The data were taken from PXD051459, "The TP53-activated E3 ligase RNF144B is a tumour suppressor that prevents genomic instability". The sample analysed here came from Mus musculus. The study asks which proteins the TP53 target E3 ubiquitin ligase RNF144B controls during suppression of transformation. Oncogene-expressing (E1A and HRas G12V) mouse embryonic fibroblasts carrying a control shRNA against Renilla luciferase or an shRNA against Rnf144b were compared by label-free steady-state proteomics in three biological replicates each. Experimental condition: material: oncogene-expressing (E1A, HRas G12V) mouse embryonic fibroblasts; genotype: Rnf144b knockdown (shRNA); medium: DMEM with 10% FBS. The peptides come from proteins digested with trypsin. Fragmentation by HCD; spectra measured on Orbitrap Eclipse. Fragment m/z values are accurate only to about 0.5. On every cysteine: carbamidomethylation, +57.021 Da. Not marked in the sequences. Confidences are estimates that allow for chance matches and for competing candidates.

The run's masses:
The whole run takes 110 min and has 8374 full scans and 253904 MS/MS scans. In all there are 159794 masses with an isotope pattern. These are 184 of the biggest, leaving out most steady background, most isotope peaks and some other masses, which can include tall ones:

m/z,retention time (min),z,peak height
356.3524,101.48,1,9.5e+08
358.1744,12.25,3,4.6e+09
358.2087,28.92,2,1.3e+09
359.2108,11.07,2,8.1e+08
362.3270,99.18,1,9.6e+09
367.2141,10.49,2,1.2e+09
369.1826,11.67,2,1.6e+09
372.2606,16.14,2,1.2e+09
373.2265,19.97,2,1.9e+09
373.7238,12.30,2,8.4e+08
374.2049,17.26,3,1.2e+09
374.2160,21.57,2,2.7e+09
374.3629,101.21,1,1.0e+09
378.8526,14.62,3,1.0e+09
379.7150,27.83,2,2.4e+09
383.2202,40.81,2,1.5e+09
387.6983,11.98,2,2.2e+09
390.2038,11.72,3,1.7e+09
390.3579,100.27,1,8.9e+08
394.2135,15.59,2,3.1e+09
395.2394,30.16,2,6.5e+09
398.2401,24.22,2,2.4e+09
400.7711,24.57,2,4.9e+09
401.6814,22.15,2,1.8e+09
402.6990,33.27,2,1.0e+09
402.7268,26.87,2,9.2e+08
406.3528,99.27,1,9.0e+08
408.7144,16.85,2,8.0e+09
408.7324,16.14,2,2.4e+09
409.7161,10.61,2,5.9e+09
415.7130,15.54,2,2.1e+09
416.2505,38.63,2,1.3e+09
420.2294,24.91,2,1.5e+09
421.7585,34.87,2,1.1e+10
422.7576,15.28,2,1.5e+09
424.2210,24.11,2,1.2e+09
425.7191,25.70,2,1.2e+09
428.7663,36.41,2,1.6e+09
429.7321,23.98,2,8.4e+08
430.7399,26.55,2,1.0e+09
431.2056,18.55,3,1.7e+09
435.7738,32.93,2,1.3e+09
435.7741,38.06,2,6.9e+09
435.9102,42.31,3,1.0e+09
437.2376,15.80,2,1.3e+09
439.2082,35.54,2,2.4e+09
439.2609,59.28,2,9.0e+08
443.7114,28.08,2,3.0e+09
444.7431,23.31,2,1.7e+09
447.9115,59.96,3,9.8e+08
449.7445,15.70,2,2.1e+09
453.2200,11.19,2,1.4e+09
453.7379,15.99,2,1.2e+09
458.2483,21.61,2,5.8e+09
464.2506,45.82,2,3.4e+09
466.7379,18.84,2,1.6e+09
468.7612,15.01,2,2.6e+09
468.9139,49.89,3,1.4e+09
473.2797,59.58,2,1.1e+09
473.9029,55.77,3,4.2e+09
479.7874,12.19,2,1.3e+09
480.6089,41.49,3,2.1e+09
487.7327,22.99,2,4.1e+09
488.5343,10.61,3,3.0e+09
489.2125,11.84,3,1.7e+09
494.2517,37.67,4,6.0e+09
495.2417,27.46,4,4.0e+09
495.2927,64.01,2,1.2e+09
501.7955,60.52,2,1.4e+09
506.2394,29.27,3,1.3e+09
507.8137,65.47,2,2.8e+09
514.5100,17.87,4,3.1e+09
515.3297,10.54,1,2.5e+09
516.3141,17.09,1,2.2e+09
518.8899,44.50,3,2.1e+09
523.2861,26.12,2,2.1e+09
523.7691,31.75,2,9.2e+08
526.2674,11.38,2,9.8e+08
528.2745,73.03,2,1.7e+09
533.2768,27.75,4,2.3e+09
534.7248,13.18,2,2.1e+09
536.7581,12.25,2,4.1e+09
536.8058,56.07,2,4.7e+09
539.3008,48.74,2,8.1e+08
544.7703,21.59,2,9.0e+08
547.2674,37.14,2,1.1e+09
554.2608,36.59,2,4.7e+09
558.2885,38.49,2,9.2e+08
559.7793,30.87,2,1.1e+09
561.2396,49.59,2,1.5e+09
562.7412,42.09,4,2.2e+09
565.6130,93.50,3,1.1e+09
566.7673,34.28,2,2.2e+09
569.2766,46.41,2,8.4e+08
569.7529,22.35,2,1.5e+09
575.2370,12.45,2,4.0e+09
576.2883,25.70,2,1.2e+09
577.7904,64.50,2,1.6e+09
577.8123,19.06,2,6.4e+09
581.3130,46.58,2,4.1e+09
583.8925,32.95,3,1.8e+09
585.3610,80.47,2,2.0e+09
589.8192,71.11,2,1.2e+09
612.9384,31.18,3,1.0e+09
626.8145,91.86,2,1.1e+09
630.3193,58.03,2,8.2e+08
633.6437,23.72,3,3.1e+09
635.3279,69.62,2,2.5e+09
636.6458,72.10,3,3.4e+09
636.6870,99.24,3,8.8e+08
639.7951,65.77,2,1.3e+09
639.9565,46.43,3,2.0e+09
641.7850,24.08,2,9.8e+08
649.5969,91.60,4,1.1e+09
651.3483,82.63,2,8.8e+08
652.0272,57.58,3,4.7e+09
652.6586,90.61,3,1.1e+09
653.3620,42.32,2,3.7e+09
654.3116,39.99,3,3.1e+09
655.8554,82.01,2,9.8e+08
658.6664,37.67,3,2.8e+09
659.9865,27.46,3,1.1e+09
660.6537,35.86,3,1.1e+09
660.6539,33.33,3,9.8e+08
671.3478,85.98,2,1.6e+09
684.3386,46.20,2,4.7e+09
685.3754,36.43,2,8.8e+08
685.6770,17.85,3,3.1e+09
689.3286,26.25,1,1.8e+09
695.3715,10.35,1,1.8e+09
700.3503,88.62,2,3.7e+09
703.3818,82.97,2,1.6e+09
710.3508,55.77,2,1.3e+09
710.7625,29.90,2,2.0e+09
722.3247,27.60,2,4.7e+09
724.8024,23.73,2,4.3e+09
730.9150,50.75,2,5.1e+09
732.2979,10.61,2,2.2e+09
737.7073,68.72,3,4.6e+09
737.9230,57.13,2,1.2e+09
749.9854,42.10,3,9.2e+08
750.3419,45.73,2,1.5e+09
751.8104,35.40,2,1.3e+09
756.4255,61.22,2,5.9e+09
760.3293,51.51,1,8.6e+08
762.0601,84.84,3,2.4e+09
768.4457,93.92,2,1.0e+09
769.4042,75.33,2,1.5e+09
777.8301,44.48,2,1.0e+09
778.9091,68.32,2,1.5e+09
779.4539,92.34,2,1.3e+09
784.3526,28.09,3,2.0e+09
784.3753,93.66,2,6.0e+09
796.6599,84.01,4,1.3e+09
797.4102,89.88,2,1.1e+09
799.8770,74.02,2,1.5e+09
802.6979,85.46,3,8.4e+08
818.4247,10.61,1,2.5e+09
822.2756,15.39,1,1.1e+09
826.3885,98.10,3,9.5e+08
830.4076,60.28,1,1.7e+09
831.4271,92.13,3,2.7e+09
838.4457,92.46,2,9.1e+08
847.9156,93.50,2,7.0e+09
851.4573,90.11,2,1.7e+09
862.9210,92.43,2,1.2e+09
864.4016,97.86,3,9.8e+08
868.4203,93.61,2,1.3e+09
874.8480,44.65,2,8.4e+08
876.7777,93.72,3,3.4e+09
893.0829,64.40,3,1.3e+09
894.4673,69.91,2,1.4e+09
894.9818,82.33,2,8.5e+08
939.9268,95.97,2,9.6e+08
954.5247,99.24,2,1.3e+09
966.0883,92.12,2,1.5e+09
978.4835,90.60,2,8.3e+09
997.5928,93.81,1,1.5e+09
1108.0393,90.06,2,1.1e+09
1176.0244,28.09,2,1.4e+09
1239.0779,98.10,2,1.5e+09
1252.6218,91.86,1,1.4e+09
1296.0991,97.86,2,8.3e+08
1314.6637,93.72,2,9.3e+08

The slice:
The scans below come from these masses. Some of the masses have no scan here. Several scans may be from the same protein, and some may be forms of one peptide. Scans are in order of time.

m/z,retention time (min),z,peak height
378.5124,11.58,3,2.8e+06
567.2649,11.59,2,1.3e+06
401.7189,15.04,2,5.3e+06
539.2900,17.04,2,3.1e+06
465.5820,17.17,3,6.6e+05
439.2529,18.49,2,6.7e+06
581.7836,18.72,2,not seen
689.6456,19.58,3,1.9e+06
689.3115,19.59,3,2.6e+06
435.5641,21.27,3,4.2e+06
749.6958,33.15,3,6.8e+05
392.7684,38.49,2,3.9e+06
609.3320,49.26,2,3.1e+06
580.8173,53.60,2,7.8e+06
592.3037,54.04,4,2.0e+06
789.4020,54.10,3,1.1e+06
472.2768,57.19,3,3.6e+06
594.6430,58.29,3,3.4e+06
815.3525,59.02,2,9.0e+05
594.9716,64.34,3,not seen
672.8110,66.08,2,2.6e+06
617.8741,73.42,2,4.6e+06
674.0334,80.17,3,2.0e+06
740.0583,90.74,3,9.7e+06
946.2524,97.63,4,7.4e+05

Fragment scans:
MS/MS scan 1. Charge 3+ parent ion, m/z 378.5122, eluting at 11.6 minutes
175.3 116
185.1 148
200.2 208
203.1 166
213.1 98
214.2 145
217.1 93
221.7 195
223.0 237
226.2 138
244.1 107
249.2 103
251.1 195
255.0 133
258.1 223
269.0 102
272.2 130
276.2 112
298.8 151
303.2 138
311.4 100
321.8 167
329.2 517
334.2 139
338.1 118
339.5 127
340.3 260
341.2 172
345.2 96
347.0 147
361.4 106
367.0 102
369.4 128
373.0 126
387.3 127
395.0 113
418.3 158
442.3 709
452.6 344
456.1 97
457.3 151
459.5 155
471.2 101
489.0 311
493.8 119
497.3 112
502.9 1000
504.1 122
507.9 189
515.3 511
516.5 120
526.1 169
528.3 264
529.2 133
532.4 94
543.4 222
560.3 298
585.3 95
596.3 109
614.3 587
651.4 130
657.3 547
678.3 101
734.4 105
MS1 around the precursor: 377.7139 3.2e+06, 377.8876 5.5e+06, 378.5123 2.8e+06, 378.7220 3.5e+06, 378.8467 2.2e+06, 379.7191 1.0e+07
Peak assignments: {"303.2": "y2 +RK", "418.3": "y3 +D", "515.3": "y4 +P", "258.1": "y4 2+", "678.3": "y5 +Y", "213.1": "b2 +DP", "456.1": "b4 +QD", "185.1": "a2", "516.5": "y4 isotope"}
Candidate sequences:
#1 DPQDYPDRK, probability 99%
Source protein: DNA polymerase alpha catalytic subunit (Pola1, P33609)

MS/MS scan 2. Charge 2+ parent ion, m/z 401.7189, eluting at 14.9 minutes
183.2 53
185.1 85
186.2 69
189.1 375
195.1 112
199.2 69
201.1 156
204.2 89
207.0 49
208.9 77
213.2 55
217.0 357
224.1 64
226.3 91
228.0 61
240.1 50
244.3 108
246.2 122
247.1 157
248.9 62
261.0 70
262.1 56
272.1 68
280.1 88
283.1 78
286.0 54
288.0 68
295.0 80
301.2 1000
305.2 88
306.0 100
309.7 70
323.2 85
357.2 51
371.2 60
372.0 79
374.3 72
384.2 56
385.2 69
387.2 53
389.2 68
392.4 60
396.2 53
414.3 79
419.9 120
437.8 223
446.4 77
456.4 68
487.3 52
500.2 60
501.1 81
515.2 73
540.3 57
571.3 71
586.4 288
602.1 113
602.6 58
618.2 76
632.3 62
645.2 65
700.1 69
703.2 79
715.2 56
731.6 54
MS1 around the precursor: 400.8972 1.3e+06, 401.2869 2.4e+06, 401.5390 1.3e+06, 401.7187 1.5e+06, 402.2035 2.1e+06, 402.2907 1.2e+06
Peak assignments: {"204.2": "y2 +GK", "301.2": "y3 +P", "414.3": "y4 +I", "586.4": "y6 +AT", "217.0": "b2 +SE", "389.2": "b4 +AT", "371.2": "b4-H2O", "189.1": "a2", "571.3": "a6"}
Candidate sequences:
#1 SEATIPGK, probability 99%
Source protein: Leydig cell tumor 10 kDa protein homolog (D8Ertd738e, Q8R1F0)

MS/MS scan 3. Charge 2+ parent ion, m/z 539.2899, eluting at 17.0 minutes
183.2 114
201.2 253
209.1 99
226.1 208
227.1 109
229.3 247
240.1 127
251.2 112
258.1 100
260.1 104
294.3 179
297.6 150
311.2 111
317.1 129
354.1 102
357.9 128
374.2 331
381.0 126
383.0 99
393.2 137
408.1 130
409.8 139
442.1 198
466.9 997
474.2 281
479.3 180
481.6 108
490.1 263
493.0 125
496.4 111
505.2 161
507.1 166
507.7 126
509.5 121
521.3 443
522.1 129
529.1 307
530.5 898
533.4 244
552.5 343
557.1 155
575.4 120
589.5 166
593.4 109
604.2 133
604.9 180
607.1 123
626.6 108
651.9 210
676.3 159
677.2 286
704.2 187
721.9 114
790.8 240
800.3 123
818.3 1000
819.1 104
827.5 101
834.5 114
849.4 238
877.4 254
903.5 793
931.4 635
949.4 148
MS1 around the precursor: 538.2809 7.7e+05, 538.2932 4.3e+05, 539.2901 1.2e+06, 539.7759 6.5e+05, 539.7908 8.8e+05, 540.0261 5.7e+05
Peak assignments: {"317.1": "y3 +GIK", "374.2": "y4 +G", "604.2": "y6 +TE", "474.2": "b4", "575.4": "b5 +T", "704.2": "b6 +E", "818.3": "b8 +GG", "931.4": "b9 +I", "800.3": "b8-H2O", "260.1": "y2 or a2", "530.5": "precursor-H2O 2+"}
Candidate sequences:
#1 RMSVTEGGIK, probability 99%
Source protein: DNA-directed RNA polymerase II subunit RPB1 (Polr2a, P08775)

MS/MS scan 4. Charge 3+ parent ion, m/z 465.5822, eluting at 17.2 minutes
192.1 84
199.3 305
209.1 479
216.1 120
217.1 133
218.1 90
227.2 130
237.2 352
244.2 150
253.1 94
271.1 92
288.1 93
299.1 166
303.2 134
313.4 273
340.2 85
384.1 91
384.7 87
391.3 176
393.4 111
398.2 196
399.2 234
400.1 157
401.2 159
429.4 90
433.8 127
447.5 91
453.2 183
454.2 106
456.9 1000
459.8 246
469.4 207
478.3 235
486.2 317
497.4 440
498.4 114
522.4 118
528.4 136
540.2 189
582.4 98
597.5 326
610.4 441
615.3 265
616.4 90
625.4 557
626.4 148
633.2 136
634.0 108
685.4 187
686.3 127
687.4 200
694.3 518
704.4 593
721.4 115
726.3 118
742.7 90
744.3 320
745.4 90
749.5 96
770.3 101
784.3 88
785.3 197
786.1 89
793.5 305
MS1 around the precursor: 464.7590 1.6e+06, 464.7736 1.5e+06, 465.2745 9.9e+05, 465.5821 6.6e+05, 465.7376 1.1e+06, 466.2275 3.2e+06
Peak assignments: {"399.2": "y3 +HSR", "528.4": "y4 +E", "625.4": "y5 +P", "313.4": "y5 2+", "209.1": "y5 3+", "785.3": "y6 +C", "393.4": "y6 2+", "497.4": "b4", "610.4": "b5 +L", "244.2": "y2-H2O", "459.8": "precursor-H2O 3+", "498.4": "b4 isotope", "626.4": "y5 isotope", "786.1": "y6 isotope"}
Candidate sequences:
#1 RLQVLCPEHSR, probability 99%
Source protein: CXXC-type zinc finger protein 1 (Cxxc1, Q9CWW7)

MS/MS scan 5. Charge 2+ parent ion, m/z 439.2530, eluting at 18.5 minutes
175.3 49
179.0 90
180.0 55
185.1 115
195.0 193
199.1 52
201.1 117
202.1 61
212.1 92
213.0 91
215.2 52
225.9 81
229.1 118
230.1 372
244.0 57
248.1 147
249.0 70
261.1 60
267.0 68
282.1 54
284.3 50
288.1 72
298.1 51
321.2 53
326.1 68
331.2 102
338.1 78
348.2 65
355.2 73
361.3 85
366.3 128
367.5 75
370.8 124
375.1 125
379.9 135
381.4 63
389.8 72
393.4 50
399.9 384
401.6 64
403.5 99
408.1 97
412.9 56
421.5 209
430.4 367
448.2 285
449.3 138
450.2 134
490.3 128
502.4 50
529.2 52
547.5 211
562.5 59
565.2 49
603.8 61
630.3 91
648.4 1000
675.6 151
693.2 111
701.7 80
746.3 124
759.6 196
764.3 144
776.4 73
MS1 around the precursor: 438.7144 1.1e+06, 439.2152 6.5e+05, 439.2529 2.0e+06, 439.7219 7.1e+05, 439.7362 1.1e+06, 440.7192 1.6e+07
Peak assignments: {"248.1": "y2 +TK", "361.3": "y3 +L", "448.2": "y4 +S", "648.4": "y6 +TV", "776.4": "y7 +Q", "230.1": "b2 +TQ", "331.2": "b3 +T", "630.3": "b6 +VSL", "212.1": "b2-H2O", "430.4": "precursor-H2O 2+"}
Candidate sequences:
#1 TQTVSLTK, probability 99%
Source protein: HAUS augmin-like complex, subunit 6 (Haus6, Q6NV99)

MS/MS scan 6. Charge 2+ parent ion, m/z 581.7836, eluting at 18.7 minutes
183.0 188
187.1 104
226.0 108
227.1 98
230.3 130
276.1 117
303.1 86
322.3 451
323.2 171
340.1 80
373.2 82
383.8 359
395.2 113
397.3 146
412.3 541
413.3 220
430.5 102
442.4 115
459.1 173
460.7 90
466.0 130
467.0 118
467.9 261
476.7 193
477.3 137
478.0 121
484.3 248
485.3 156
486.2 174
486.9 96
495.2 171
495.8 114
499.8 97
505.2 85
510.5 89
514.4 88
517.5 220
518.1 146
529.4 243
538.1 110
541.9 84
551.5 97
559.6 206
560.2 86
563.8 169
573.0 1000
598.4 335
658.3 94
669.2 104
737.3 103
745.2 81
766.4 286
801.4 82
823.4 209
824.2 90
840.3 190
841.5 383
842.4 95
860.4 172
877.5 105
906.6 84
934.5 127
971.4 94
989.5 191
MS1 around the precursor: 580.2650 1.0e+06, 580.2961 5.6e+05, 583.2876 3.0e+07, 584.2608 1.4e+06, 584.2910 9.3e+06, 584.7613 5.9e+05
Peak assignments: {"276.1": "y2 +TR", "413.3": "y3 +H", "484.3": "y4 +A", "598.4": "y5 +N", "669.2": "y6 +A", "766.4": "y7 +P", "383.8": "y7 2+", "823.4": "y8 +G", "412.3": "y8 2+", "476.7": "y9 2+ +E", "340.1": "b3 +[Gln->pyro-Glu]-QVE", "395.2": "y3-H2O", "934.5": "y9-H2O", "322.3": "b3-H2O", "971.4": "b10-NH3", "573.0": "precursor-H2O 2+", "824.2": "y8 isotope"}
Candidate sequences:
#1 [Gln->pyro-Glu]-QVEGPANAHTR, probability 99%
Source protein: Diphthine methyltransferase (Dph7, Q9CYU6)

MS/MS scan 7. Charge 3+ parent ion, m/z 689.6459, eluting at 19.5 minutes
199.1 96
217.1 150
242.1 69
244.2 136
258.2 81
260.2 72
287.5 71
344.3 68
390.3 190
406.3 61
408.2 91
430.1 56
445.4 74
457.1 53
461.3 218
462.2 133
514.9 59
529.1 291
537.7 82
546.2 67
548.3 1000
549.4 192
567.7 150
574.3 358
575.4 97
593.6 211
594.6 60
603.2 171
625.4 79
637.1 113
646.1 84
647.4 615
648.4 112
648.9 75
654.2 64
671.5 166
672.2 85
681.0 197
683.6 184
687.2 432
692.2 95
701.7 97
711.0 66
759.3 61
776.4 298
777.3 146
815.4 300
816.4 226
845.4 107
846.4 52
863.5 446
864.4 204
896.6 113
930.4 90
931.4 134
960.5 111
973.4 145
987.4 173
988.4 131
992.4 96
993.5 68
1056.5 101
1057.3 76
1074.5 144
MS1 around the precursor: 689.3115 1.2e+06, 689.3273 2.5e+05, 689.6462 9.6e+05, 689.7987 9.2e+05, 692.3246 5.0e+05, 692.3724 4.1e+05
Peak assignments: {"390.3": "y3 +SQR", "461.3": "y4 +A", "548.3": "y5 +S", "647.4": "y6 +V", "776.4": "y7 +E", "863.5": "y8 +S", "992.4": "y9 +E", "574.3": "b4", "687.2": "b5 +I", "344.3": "b5 2+", "815.4": "b6 +Q", "408.2": "b6 2+", "930.4": "b7 +N[Deamidated]", "987.4": "b8 +G", "1074.5": "b9 +S", "537.7": "b9 2+", "646.1": "b11 2+ +ES", "1056.5": "b9-H2O", "683.6": "precursor-H2O 3+", "549.4": "y5 isotope", "575.4": "b4 isotope", "648.4": "y6 isotope", "777.3": "y7 isotope", "864.4": "y8 isotope", "988.4": "b8 isotope", "993.5": "y9 isotope", "1057.3": "b9-H2O isotope"}
Candidate sequences:
#1 RCQEIQN[Deamidated]GSESEVSASQR as its M+1 isotope, probability 85%
Source protein: Protein SGT1 homolog (Sugt1, Q9CX34)

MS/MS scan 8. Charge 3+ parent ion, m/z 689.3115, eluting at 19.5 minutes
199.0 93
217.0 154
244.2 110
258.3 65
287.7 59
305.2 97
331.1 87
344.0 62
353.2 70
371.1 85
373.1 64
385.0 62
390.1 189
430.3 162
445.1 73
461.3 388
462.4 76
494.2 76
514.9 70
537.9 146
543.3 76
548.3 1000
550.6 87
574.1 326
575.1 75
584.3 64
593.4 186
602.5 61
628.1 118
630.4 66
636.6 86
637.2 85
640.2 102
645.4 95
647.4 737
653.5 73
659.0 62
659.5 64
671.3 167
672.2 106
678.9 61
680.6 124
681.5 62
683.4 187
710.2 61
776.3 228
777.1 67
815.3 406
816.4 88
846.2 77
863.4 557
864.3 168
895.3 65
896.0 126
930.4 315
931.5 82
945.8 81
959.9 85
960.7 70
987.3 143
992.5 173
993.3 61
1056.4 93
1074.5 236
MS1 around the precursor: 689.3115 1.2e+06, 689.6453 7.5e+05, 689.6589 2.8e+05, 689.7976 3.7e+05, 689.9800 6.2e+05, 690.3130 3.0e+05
Peak assignments: {"390.1": "y3 +SQR", "461.3": "y4 +A", "548.3": "y5 +S", "647.4": "y6 +V", "776.3": "y7 +E", "863.4": "y8 +S", "992.5": "y9 +E", "445.1": "b3 +RCQ", "574.1": "b4 +E", "287.7": "b4 2+", "815.3": "b6 +IQ", "930.4": "b7 +N[Deamidated]", "987.3": "b8 +G", "494.2": "b8 2+", "1074.5": "b9 +S", "537.9": "b9 2+", "602.5": "b10 2+ +E", "710.2": "b12 2+ +SE", "373.1": "y3-NH3", "1056.4": "b9-H2O", "593.4": "b10-H2O 2+", "683.4": "precursor-H2O 3+", "462.4": "y4 isotope", "575.1": "b4 isotope", "816.4": "b6 isotope", "864.3": "y8 isotope", "931.5": "b7 isotope"}
Candidate sequences:
#1 RCQEIQN[Deamidated]GSESEVSASQR, probability 95%
Source protein: Protein SGT1 homolog (Sugt1, Q9CX34)

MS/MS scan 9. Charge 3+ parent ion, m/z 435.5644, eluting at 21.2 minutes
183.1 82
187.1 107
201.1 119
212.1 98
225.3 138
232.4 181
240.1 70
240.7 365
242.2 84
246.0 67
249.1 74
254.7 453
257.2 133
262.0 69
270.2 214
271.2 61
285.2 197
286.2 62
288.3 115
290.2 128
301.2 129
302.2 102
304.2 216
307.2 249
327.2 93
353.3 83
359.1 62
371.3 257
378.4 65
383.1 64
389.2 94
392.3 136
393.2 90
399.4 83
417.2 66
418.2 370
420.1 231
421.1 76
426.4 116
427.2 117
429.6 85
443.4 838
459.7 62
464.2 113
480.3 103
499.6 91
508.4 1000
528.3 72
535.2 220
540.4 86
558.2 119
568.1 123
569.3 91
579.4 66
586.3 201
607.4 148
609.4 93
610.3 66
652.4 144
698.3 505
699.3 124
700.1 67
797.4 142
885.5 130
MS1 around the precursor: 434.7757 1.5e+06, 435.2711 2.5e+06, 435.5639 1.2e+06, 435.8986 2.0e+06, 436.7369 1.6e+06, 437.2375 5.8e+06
Peak assignments: {"307.2": "y2 +CK", "420.1": "y3 +L", "535.2": "y4 +D", "698.3": "y5 +Y", "797.4": "y6 +V", "399.4": "y6 2+", "270.2": "b2 +RL", "371.3": "b3 +T", "508.4": "b4 +H", "254.7": "b4 2+", "607.4": "b5 +V", "304.2": "b5 2+", "885.5": "b7 +YD", "443.4": "b7 2+", "242.2": "a2", "480.3": "a4", "421.1": "y3 isotope", "699.3": "y5 isotope"}
Candidate sequences:
#1 RLTHVYDLCK, probability 99%
Source protein: DNA-directed RNA polymerase II subunit RPB1 (Polr2a, P08775)

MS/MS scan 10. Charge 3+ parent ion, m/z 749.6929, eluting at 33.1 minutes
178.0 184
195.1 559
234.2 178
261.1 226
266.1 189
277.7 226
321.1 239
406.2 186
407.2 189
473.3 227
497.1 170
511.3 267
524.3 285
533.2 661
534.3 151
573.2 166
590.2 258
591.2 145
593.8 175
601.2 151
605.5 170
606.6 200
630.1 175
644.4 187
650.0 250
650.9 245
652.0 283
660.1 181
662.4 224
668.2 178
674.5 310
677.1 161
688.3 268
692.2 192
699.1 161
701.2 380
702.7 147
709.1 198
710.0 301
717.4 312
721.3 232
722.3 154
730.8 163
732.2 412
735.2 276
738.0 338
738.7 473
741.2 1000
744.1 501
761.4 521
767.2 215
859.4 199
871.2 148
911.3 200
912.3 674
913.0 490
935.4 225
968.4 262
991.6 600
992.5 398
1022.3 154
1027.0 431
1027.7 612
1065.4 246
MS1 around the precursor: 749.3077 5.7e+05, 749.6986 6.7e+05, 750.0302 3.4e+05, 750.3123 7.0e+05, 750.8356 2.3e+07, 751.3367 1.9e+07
Peak assignments: nothing assigned
Candidate sequences: no confident match

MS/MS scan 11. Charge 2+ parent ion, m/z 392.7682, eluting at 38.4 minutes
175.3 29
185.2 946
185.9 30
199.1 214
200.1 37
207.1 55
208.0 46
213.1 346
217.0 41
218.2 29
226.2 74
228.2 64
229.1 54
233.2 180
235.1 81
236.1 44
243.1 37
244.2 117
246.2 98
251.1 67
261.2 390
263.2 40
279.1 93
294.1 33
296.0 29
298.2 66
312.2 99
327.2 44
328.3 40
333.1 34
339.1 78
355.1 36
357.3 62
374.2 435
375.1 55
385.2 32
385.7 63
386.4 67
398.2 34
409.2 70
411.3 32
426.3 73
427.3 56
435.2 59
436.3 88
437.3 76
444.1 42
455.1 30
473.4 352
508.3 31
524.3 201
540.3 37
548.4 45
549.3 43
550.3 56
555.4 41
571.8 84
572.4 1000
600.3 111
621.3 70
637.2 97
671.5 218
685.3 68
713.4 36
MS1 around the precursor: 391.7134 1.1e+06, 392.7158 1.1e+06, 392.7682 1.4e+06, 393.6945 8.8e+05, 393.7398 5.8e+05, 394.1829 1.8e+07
Peak assignments: {"261.2": "y2 +NK", "374.2": "y3 +L", "473.4": "y4 +V", "572.4": "y5 +V", "671.5": "y6 +V", "213.1": "b2 +LV", "312.2": "b3 +V", "411.3": "b4 +V", "524.3": "b5 +L", "244.2": "y2-NH3", "555.4": "y5-NH3", "185.2": "a2", "375.1": "y3 isotope"}
Candidate sequences:
#1 LVVVLNK, probability 80%
Source protein: Selenocysteine-specific elongation factor (Eefsec, Q9JHW4), if the peptide is right

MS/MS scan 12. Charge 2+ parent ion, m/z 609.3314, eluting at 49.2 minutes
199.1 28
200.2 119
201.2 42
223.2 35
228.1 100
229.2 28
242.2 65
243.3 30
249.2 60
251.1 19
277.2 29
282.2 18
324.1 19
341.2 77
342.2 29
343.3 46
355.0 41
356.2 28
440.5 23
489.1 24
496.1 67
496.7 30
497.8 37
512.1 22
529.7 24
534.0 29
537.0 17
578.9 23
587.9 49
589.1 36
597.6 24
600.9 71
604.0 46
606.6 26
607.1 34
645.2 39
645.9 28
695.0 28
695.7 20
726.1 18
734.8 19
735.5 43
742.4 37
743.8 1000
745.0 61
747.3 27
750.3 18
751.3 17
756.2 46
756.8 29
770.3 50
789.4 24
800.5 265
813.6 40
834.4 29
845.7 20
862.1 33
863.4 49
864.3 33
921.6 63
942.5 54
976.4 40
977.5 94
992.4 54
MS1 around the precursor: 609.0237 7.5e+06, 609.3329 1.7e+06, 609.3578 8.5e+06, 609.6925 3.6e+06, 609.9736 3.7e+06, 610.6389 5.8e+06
Peak assignments: nothing assigned
Candidate sequences: unassigned

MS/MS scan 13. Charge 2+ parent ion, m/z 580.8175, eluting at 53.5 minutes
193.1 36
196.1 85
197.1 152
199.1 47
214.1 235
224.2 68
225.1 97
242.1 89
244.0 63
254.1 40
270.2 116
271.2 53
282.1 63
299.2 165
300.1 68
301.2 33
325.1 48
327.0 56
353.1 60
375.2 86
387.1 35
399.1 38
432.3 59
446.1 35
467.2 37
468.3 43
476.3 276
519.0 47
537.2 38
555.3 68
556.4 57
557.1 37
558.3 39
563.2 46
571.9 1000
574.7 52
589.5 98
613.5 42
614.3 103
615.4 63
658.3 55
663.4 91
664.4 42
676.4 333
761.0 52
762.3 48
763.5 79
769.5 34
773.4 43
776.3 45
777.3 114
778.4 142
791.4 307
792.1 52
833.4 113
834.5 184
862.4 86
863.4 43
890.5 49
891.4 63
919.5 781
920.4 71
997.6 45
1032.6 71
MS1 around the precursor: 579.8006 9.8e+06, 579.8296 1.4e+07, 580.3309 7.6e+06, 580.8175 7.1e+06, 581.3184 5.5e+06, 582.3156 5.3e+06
Peak assignments: {"375.2": "y3 +SLR", "476.3": "y4 +T", "589.5": "y5 +L", "676.4": "y6 +S", "791.4": "y7 +D", "862.4": "y8 +A", "919.5": "y9 +G", "1032.6": "y10 +L", "242.1": "b2 +QL", "299.2": "b3 +G", "270.2": "y2-H2O", "658.3": "y6-H2O", "773.4": "y7-H2O", "224.2": "b2-H2O", "225.1": "b2-NH3", "282.1": "b3-NH3", "353.1": "b4-NH3", "467.2": "b5-H2O", "468.3": "b5-NH3", "555.3": "b6-NH3", "769.5": "b8-NH3", "214.1": "a2", "571.9": "precursor-H2O 2+", "863.4": "y8 isotope", "920.4": "y9 isotope"}
Candidate sequences:
#1 QLGADSLTSLR, probability 99%
Source protein: Transcription factor BTF3 (Btf3, Q64152) (or a close relative)

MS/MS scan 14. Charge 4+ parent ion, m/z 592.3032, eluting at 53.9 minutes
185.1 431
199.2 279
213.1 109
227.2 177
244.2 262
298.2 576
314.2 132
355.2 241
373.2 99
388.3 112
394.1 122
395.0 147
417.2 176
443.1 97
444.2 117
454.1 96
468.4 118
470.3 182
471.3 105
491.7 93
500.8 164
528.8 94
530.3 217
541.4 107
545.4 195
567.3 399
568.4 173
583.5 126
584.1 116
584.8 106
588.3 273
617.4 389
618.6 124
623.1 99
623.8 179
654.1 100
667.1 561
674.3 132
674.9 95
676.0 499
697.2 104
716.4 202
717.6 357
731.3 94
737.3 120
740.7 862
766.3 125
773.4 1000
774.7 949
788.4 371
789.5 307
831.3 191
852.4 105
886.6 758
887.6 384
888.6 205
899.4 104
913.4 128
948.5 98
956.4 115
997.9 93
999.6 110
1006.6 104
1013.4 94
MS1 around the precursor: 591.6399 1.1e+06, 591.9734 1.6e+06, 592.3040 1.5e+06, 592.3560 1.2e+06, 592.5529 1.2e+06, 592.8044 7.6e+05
Peak assignments: {"373.2": "y3 +PEK", "470.3": "y4 +P", "567.3": "y5 +P", "852.4": "y8 +N[Deamidated]GL", "667.1": "y13 2+", "417.2": "b3 +RFI", "545.4": "b4 +Q", "788.4": "b6 +EN", "395.0": "b6 2+", "1006.6": "a8", "740.7": "y14 2+ or b20 3+", "568.4": "y5 isotope"}
Candidate sequences:
#1 RFIQENVFSAANHN[Deamidated]GLPPPEK, probability 90%
Source protein: Uridine 5'-monophosphate synthase (Umps, P13439)

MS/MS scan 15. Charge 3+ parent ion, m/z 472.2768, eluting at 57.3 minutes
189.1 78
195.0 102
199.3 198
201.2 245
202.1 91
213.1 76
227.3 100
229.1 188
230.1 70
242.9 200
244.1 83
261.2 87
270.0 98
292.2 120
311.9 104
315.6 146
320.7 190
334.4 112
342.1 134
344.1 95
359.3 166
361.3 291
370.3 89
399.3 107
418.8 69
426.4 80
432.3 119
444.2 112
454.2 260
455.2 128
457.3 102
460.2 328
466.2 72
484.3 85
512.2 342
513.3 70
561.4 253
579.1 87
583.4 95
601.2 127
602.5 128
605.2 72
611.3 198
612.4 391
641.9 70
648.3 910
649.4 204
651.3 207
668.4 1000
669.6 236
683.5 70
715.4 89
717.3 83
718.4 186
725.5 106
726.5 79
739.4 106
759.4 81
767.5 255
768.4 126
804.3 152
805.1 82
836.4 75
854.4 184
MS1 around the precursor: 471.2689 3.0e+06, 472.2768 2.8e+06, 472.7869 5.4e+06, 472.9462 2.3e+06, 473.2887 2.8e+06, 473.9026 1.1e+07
Peak assignments: {"361.3": "y2 +WR", "460.2": "y3 +V", "561.4": "y4 +T", "648.3": "y5 +S", "804.3": "y7 +GV", "399.3": "b3 +LRE", "512.2": "b4 +I", "611.3": "b5 +V", "668.4": "b6 +G", "767.5": "b7 +V", "854.4": "b8 +S", "836.4": "b8-H2O", "418.8": "b8-H2O 2+", "513.3": "b4 isotope", "649.4": "y5 isotope", "669.6": "b6 isotope", "768.4": "b7 isotope", "805.1": "y7 isotope"}
Candidate sequences:
#1 LREIVGVSTVWR, probability 99%
Source protein: Acyl-coenzyme A thioesterase 9, mitochondrial (Acot9, Q9R0X4)

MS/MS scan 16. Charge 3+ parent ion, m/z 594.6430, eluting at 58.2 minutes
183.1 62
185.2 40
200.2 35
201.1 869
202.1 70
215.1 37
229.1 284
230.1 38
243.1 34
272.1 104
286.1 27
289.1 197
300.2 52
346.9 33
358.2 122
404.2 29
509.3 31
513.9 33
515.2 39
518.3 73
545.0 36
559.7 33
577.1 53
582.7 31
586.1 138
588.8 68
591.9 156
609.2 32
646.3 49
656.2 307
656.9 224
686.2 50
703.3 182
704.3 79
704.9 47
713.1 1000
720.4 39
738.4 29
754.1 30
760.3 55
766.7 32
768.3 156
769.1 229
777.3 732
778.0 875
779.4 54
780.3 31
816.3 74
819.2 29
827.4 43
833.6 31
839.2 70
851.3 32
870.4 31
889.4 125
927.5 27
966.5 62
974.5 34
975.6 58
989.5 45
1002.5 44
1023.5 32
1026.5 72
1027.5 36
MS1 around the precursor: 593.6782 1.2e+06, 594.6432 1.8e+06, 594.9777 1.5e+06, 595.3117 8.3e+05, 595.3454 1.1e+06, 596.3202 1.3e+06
Peak assignments: {"289.1": "y2 +NR", "404.2": "y3 +D", "518.3": "y4 +N", "646.3": "y5 +Q", "703.3": "y6 +G", "816.3": "y7 +L", "1026.5": "y9 +PI", "513.9": "y9 2+", "591.9": "y10 2+ +R", "656.2": "y11 2+ +E", "713.1": "y12 2+ +I", "777.3": "y13 2+ +E", "229.1": "b2 +DL", "358.2": "b3 +E", "966.5": "b8", "272.1": "y2-NH3", "686.2": "y6-NH3", "768.3": "y13-H2O 2+", "201.1": "a2", "704.3": "y6 isotope", "1027.5": "y9 isotope"}
Candidate sequences:
#1 DLEIERPILGQNDNR, probability 99%
Source protein: Protein NDRG3 (Ndrg3, Q9QYF9)

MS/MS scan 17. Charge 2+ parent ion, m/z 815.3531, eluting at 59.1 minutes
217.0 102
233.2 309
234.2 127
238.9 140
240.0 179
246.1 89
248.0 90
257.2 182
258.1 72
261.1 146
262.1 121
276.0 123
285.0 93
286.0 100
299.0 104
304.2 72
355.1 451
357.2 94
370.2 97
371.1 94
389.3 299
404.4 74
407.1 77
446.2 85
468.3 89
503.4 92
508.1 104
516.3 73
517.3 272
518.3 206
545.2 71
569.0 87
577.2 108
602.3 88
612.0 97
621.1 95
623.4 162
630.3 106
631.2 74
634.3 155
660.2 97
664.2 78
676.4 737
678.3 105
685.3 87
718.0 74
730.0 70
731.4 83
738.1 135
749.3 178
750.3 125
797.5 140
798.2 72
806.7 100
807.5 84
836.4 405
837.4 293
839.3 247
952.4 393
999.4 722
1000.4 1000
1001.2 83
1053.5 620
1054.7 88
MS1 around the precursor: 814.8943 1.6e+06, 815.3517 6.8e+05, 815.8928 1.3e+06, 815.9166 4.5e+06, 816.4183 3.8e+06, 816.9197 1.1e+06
Peak assignments: {"407.1": "y3 +EMK", "508.1": "y4 +T", "623.4": "y5 +D", "738.1": "y6 +D", "839.3": "y7 +T", "952.4": "y8 +L", "1053.5": "y9 +T", "664.2": "y11 2+ +CL", "217.0": "b2 +DT", "304.2": "b3 +S", "577.2": "b5 +CL", "678.3": "b6 +T", "261.1": "y2-NH3", "286.0": "b3-H2O", "446.2": "b4-H2O", "660.2": "b6-H2O", "276.0": "a3", "1054.7": "y9 isotope"}
Candidate sequences:
#1 DTSCLTLTDDTEMK, probability 99%
Source protein: Zinc finger CCCH domain-containing protein 11A (Zc3h11a, Q6NZF1)

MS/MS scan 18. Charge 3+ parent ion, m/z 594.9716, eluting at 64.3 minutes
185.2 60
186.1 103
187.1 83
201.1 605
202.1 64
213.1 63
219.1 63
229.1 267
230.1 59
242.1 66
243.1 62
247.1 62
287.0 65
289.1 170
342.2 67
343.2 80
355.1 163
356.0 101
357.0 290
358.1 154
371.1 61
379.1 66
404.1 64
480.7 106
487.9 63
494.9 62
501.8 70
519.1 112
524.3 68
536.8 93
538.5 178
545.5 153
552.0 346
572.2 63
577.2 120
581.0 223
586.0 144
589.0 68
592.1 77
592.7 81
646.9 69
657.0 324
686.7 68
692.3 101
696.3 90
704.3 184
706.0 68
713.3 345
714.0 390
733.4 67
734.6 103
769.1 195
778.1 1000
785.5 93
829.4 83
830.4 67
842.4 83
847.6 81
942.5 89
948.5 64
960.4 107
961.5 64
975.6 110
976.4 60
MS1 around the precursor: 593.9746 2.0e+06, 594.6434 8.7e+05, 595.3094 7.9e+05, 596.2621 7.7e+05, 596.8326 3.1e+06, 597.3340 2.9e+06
Relative to scan 16, the neutral mass is about 0.99 Da heavier. Shared peaks include scan 16's b2, y2, y3 and y12 2+.
Peak assignments: {"289.1": "y2 +NR", "404.1": "y3 +D", "704.3": "y6 +GQN[Deamidated]", "592.7": "y10 2+", "657.0": "y11 2+ +E", "713.3": "y12 2+ +I", "778.1": "y13 2+ +E", "229.1": "b2 +DL", "769.1": "y13-H2O 2+", "948.5": "b8-H2O", "201.1": "a2", "519.1": "y4 or y13 3+"}
Candidate sequences:
#1 DLEIERPILGQN[Deamidated]DNR, probability 95%
Source protein: Protein NDRG3 (Ndrg3, Q9QYF9)

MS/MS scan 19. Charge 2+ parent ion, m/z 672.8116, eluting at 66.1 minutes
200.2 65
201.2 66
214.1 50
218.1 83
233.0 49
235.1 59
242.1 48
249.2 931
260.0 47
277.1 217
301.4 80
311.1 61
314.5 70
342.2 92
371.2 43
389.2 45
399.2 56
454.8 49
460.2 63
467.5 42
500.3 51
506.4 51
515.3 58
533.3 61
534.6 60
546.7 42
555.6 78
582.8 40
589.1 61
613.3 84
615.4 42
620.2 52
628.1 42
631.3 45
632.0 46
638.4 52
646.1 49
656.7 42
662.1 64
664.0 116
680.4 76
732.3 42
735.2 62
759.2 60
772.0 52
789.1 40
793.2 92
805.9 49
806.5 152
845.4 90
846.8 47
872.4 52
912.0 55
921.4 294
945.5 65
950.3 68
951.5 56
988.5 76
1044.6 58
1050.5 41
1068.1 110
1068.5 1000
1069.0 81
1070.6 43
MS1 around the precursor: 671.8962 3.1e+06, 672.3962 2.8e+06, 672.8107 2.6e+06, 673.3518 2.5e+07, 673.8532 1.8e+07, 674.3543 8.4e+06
Peak assignments: {"389.2": "y3 +LEK", "460.2": "y4 +A", "620.2": "y5 +C", "735.2": "y6 +D", "806.5": "y7 +A", "921.4": "y8 +D", "1068.5": "y9 +F", "277.1": "b2 +YI", "371.2": "y3-H2O", "1050.5": "y9-H2O", "249.2": "a2", "664.0": "precursor-H2O 2+"}
Candidate sequences:
#1 YIFDADCALEK, probability 99%
Source protein: DNA polymerase alpha catalytic subunit (Pola1, P33609)

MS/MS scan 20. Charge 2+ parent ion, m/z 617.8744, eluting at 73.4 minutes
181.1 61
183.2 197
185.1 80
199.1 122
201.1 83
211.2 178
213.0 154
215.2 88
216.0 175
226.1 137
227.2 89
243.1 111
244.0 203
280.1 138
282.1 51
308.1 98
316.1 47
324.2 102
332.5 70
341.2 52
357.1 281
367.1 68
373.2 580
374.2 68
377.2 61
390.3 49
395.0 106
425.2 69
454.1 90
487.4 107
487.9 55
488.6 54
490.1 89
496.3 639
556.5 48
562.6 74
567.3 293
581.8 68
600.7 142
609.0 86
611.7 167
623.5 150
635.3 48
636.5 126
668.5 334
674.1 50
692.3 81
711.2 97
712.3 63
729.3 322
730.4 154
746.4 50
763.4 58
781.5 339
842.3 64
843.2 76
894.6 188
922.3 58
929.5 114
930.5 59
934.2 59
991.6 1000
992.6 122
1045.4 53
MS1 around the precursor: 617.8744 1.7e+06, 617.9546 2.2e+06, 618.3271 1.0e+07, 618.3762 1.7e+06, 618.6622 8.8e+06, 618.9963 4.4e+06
Peak assignments: {"357.1": "y3 +PLK", "668.5": "y6 +TPI", "781.5": "y7 +L", "894.6": "y8 +L", "991.6": "y9 +P", "496.3": "y9 2+", "244.0": "b2 +NE", "341.2": "b3 +P", "454.1": "b4 +L", "243.1": "y2-NH3", "226.1": "b2-H2O", "324.2": "b3-NH3", "216.0": "a2", "567.3": "y5 or b5", "609.0": "precursor-H2O 2+", "992.6": "y9 isotope"}
Candidate sequences:
#1 NEPLLTPIPLK, probability 99%
Source protein: DNA polymerase alpha catalytic subunit (Pola1, P33609)

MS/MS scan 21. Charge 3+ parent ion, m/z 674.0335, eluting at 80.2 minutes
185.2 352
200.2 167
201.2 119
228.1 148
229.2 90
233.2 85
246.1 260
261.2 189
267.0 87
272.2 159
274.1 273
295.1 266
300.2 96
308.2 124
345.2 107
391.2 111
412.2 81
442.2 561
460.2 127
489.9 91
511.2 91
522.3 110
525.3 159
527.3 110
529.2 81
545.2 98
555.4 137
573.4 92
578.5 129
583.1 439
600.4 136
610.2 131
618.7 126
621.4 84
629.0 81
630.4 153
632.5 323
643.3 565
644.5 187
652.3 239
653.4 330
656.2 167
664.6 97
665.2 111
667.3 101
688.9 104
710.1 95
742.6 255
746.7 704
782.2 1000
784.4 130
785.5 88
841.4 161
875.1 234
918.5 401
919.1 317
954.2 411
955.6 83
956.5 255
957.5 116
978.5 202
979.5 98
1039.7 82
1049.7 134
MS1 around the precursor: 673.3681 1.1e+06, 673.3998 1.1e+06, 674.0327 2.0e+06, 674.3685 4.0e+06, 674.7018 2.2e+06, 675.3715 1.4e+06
Peak assignments: {"246.1": "y2 +VK", "345.2": "y3 +V", "643.3": "y7", "742.6": "y8 +V", "841.4": "y9 +V", "978.5": "y10 +H", "489.9": "y10 2+", "1049.7": "y11 +A", "525.3": "y11 2+", "583.1": "y12 2+ +N[Deamidated]", "632.5": "y13 2+ +V", "688.9": "y14 2+ +I", "746.7": "y15 2+ +D", "782.2": "y16 2+ +A", "875.1": "y17 2+ +W", "918.5": "y18 2+ +S", "954.2": "y19 2+ +A", "185.2": "b2 +IA", "272.2": "b3 +S", "529.2": "b5 +WA", "228.1": "y2-H2O", "511.2": "b5-H2O", "644.5": "y7 isotope", "979.5": "y10 isotope"}
Candidate sequences:
#1 IASWADIVN[Deamidated]AHVVPGSGVVK, probability 98%
Source protein: Uridine 5'-monophosphate synthase (Umps, P13439)

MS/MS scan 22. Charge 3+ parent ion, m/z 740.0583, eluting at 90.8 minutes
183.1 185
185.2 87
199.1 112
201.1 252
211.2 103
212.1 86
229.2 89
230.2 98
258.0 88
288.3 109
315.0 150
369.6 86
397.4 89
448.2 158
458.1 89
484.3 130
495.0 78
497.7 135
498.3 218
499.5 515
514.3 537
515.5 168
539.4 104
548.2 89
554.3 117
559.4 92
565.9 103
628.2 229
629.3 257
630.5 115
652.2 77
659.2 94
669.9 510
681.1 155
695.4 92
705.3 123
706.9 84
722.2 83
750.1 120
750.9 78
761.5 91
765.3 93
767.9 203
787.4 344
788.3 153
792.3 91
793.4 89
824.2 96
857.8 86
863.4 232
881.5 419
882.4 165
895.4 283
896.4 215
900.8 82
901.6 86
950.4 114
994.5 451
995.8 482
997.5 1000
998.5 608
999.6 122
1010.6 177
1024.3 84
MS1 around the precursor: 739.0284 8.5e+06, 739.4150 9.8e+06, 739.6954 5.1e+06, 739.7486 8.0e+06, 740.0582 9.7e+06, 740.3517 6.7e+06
Peak assignments: {"288.3": "y2 +LR", "514.3": "y4 +PE", "629.3": "y5 +D", "787.4": "y7 +GT", "997.5": "y9 +PL", "499.5": "y9 2+", "895.4": "b7", "448.2": "b7 2+", "994.5": "b8 +V", "554.3": "b9 2+ +L", "706.9": "b12-H2O 2+", "515.5": "y4 isotope", "630.5": "y5 isotope", "788.3": "y7 isotope", "998.5": "y9 isotope"}
Candidate sequences:
#1 MRDSYIEVLLPLGTDPELR as its M+1 isotope, probability 99%
Source protein: Acyl-coenzyme A thioesterase 9, mitochondrial (Acot9, Q9R0X4)

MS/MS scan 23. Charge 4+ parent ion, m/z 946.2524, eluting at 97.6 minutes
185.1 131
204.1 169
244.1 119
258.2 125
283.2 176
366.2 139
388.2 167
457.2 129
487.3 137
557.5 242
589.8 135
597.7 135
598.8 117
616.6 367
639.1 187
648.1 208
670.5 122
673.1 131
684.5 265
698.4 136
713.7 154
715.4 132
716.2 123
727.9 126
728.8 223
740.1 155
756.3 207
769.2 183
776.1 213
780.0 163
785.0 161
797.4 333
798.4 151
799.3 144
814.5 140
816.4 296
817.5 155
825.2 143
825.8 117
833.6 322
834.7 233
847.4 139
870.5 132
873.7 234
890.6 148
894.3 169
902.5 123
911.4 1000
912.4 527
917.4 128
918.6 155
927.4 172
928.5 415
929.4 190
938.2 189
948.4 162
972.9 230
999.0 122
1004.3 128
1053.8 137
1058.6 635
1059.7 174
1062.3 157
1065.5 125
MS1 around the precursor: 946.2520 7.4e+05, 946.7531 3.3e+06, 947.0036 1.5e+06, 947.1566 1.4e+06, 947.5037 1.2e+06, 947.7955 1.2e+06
Peak assignments: {"388.2": "y3 +LQK", "487.3": "y4 +V", "616.6": "y5 +E", "715.4": "y6 +V", "816.4": "y7 +T", "1058.6": "y9 +LE", "185.1": "b3 2+ +RLV", "684.5": "b6 +EGE", "797.4": "b7 +I", "911.4": "b8 +N", "1065.5": "b10 +PG", "648.1": "b12 2+ +QT", "727.9": "b13 2+ +C", "890.6": "b16 2+ +LVI", "1062.3": "b19 2+ +EDV", "258.2": "y2-NH3", "698.4": "y6-NH3", "928.5": "y8-NH3 or y18-H2O 2+", "798.4": "b7 isotope", "817.5": "y7 isotope", "912.4": "b8 isotope", "1059.7": "y9 isotope"}
Candidate sequences:
#1 RLVEGEINPGQTCLVIEDVVTSGASVLETVEVLQK, probability 99%
Source protein: Uridine 5'-monophosphate synthase (Umps, P13439)

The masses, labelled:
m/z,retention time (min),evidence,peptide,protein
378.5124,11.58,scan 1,DPQDYPDRK,Pola1
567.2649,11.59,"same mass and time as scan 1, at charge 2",DPQDYPDRK,Pola1
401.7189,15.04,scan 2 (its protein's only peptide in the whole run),SEATIPGK,D8Ertd738e (rests on one peptide)
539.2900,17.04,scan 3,RMSVTEGGIK,Polr2a
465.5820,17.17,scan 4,RLQVLCPEHSR,Cxxc1
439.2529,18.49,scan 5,TQTVSLTK,Haus6
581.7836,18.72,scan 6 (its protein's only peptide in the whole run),[Gln->pyro-Glu]-QVEGPANAHTR,Dph7 (rests on one peptide)
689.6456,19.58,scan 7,RCQEIQN[Deamidated]GSESEVSASQR as its M+1 isotope,Sugt1
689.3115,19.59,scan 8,RCQEIQN[Deamidated]GSESEVSASQR,Sugt1
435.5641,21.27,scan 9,RLTHVYDLCK,Polr2a
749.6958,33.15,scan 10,unknown,-
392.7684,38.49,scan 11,LVVVLNK (uncertain),"Eefsec, if the peptide is right"
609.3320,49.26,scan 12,unknown,-
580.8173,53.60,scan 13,QLGADSLTSLR,Btf3 (or a close relative)
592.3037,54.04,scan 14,RFIQENVFSAANHN[Deamidated]GLPPPEK,Umps
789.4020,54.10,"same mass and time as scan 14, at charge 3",RFIQENVFSAANHN[Deamidated]GLPPPEK,Umps
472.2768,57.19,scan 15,LREIVGVSTVWR,Acot9
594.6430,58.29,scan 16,DLEIERPILGQNDNR,Ndrg3
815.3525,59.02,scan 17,DTSCLTLTDDTEMK,Zc3h11a
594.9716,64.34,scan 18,DLEIERPILGQN[Deamidated]DNR,Ndrg3
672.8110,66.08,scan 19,YIFDADCALEK,Pola1
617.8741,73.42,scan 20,NEPLLTPIPLK,Pola1
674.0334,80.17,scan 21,IASWADIVN[Deamidated]AHVVPGSGVVK,Umps
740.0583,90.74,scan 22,MRDSYIEVLLPLGTDPELR as its M+1 isotope,Acot9
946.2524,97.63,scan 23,RLVEGEINPGQTCLVIEDVVTSGASVLETVEVLQK,Umps

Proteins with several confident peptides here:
- Scans 1, 19 and 20: 3 peptides of DNA polymerase alpha catalytic subunit (Pola1, P33609). These scans cover residues 220-230, 1146-1154 and 1401-1411 of its 1465 residues.
- Scans 3 and 9: 2 peptides of DNA-directed RNA polymerase II subunit RPB1 (Polr2a, P08775). These scans cover residues 33-42 and 140-149 of its 1970 residues.
- Scans 14, 21 and 23: 3 peptides of Uridine 5'-monophosphate synthase (Umps, P13439). These scans cover residues 107-141, 199-219 and 333-352 of its 481 residues.
- Scans 15 and 22: 2 peptides of Acyl-coenzyme A thioesterase 9, mitochondrial (Acot9, Q9R0X4). These scans cover residues 43-54 and 82-100 of its 439 residues.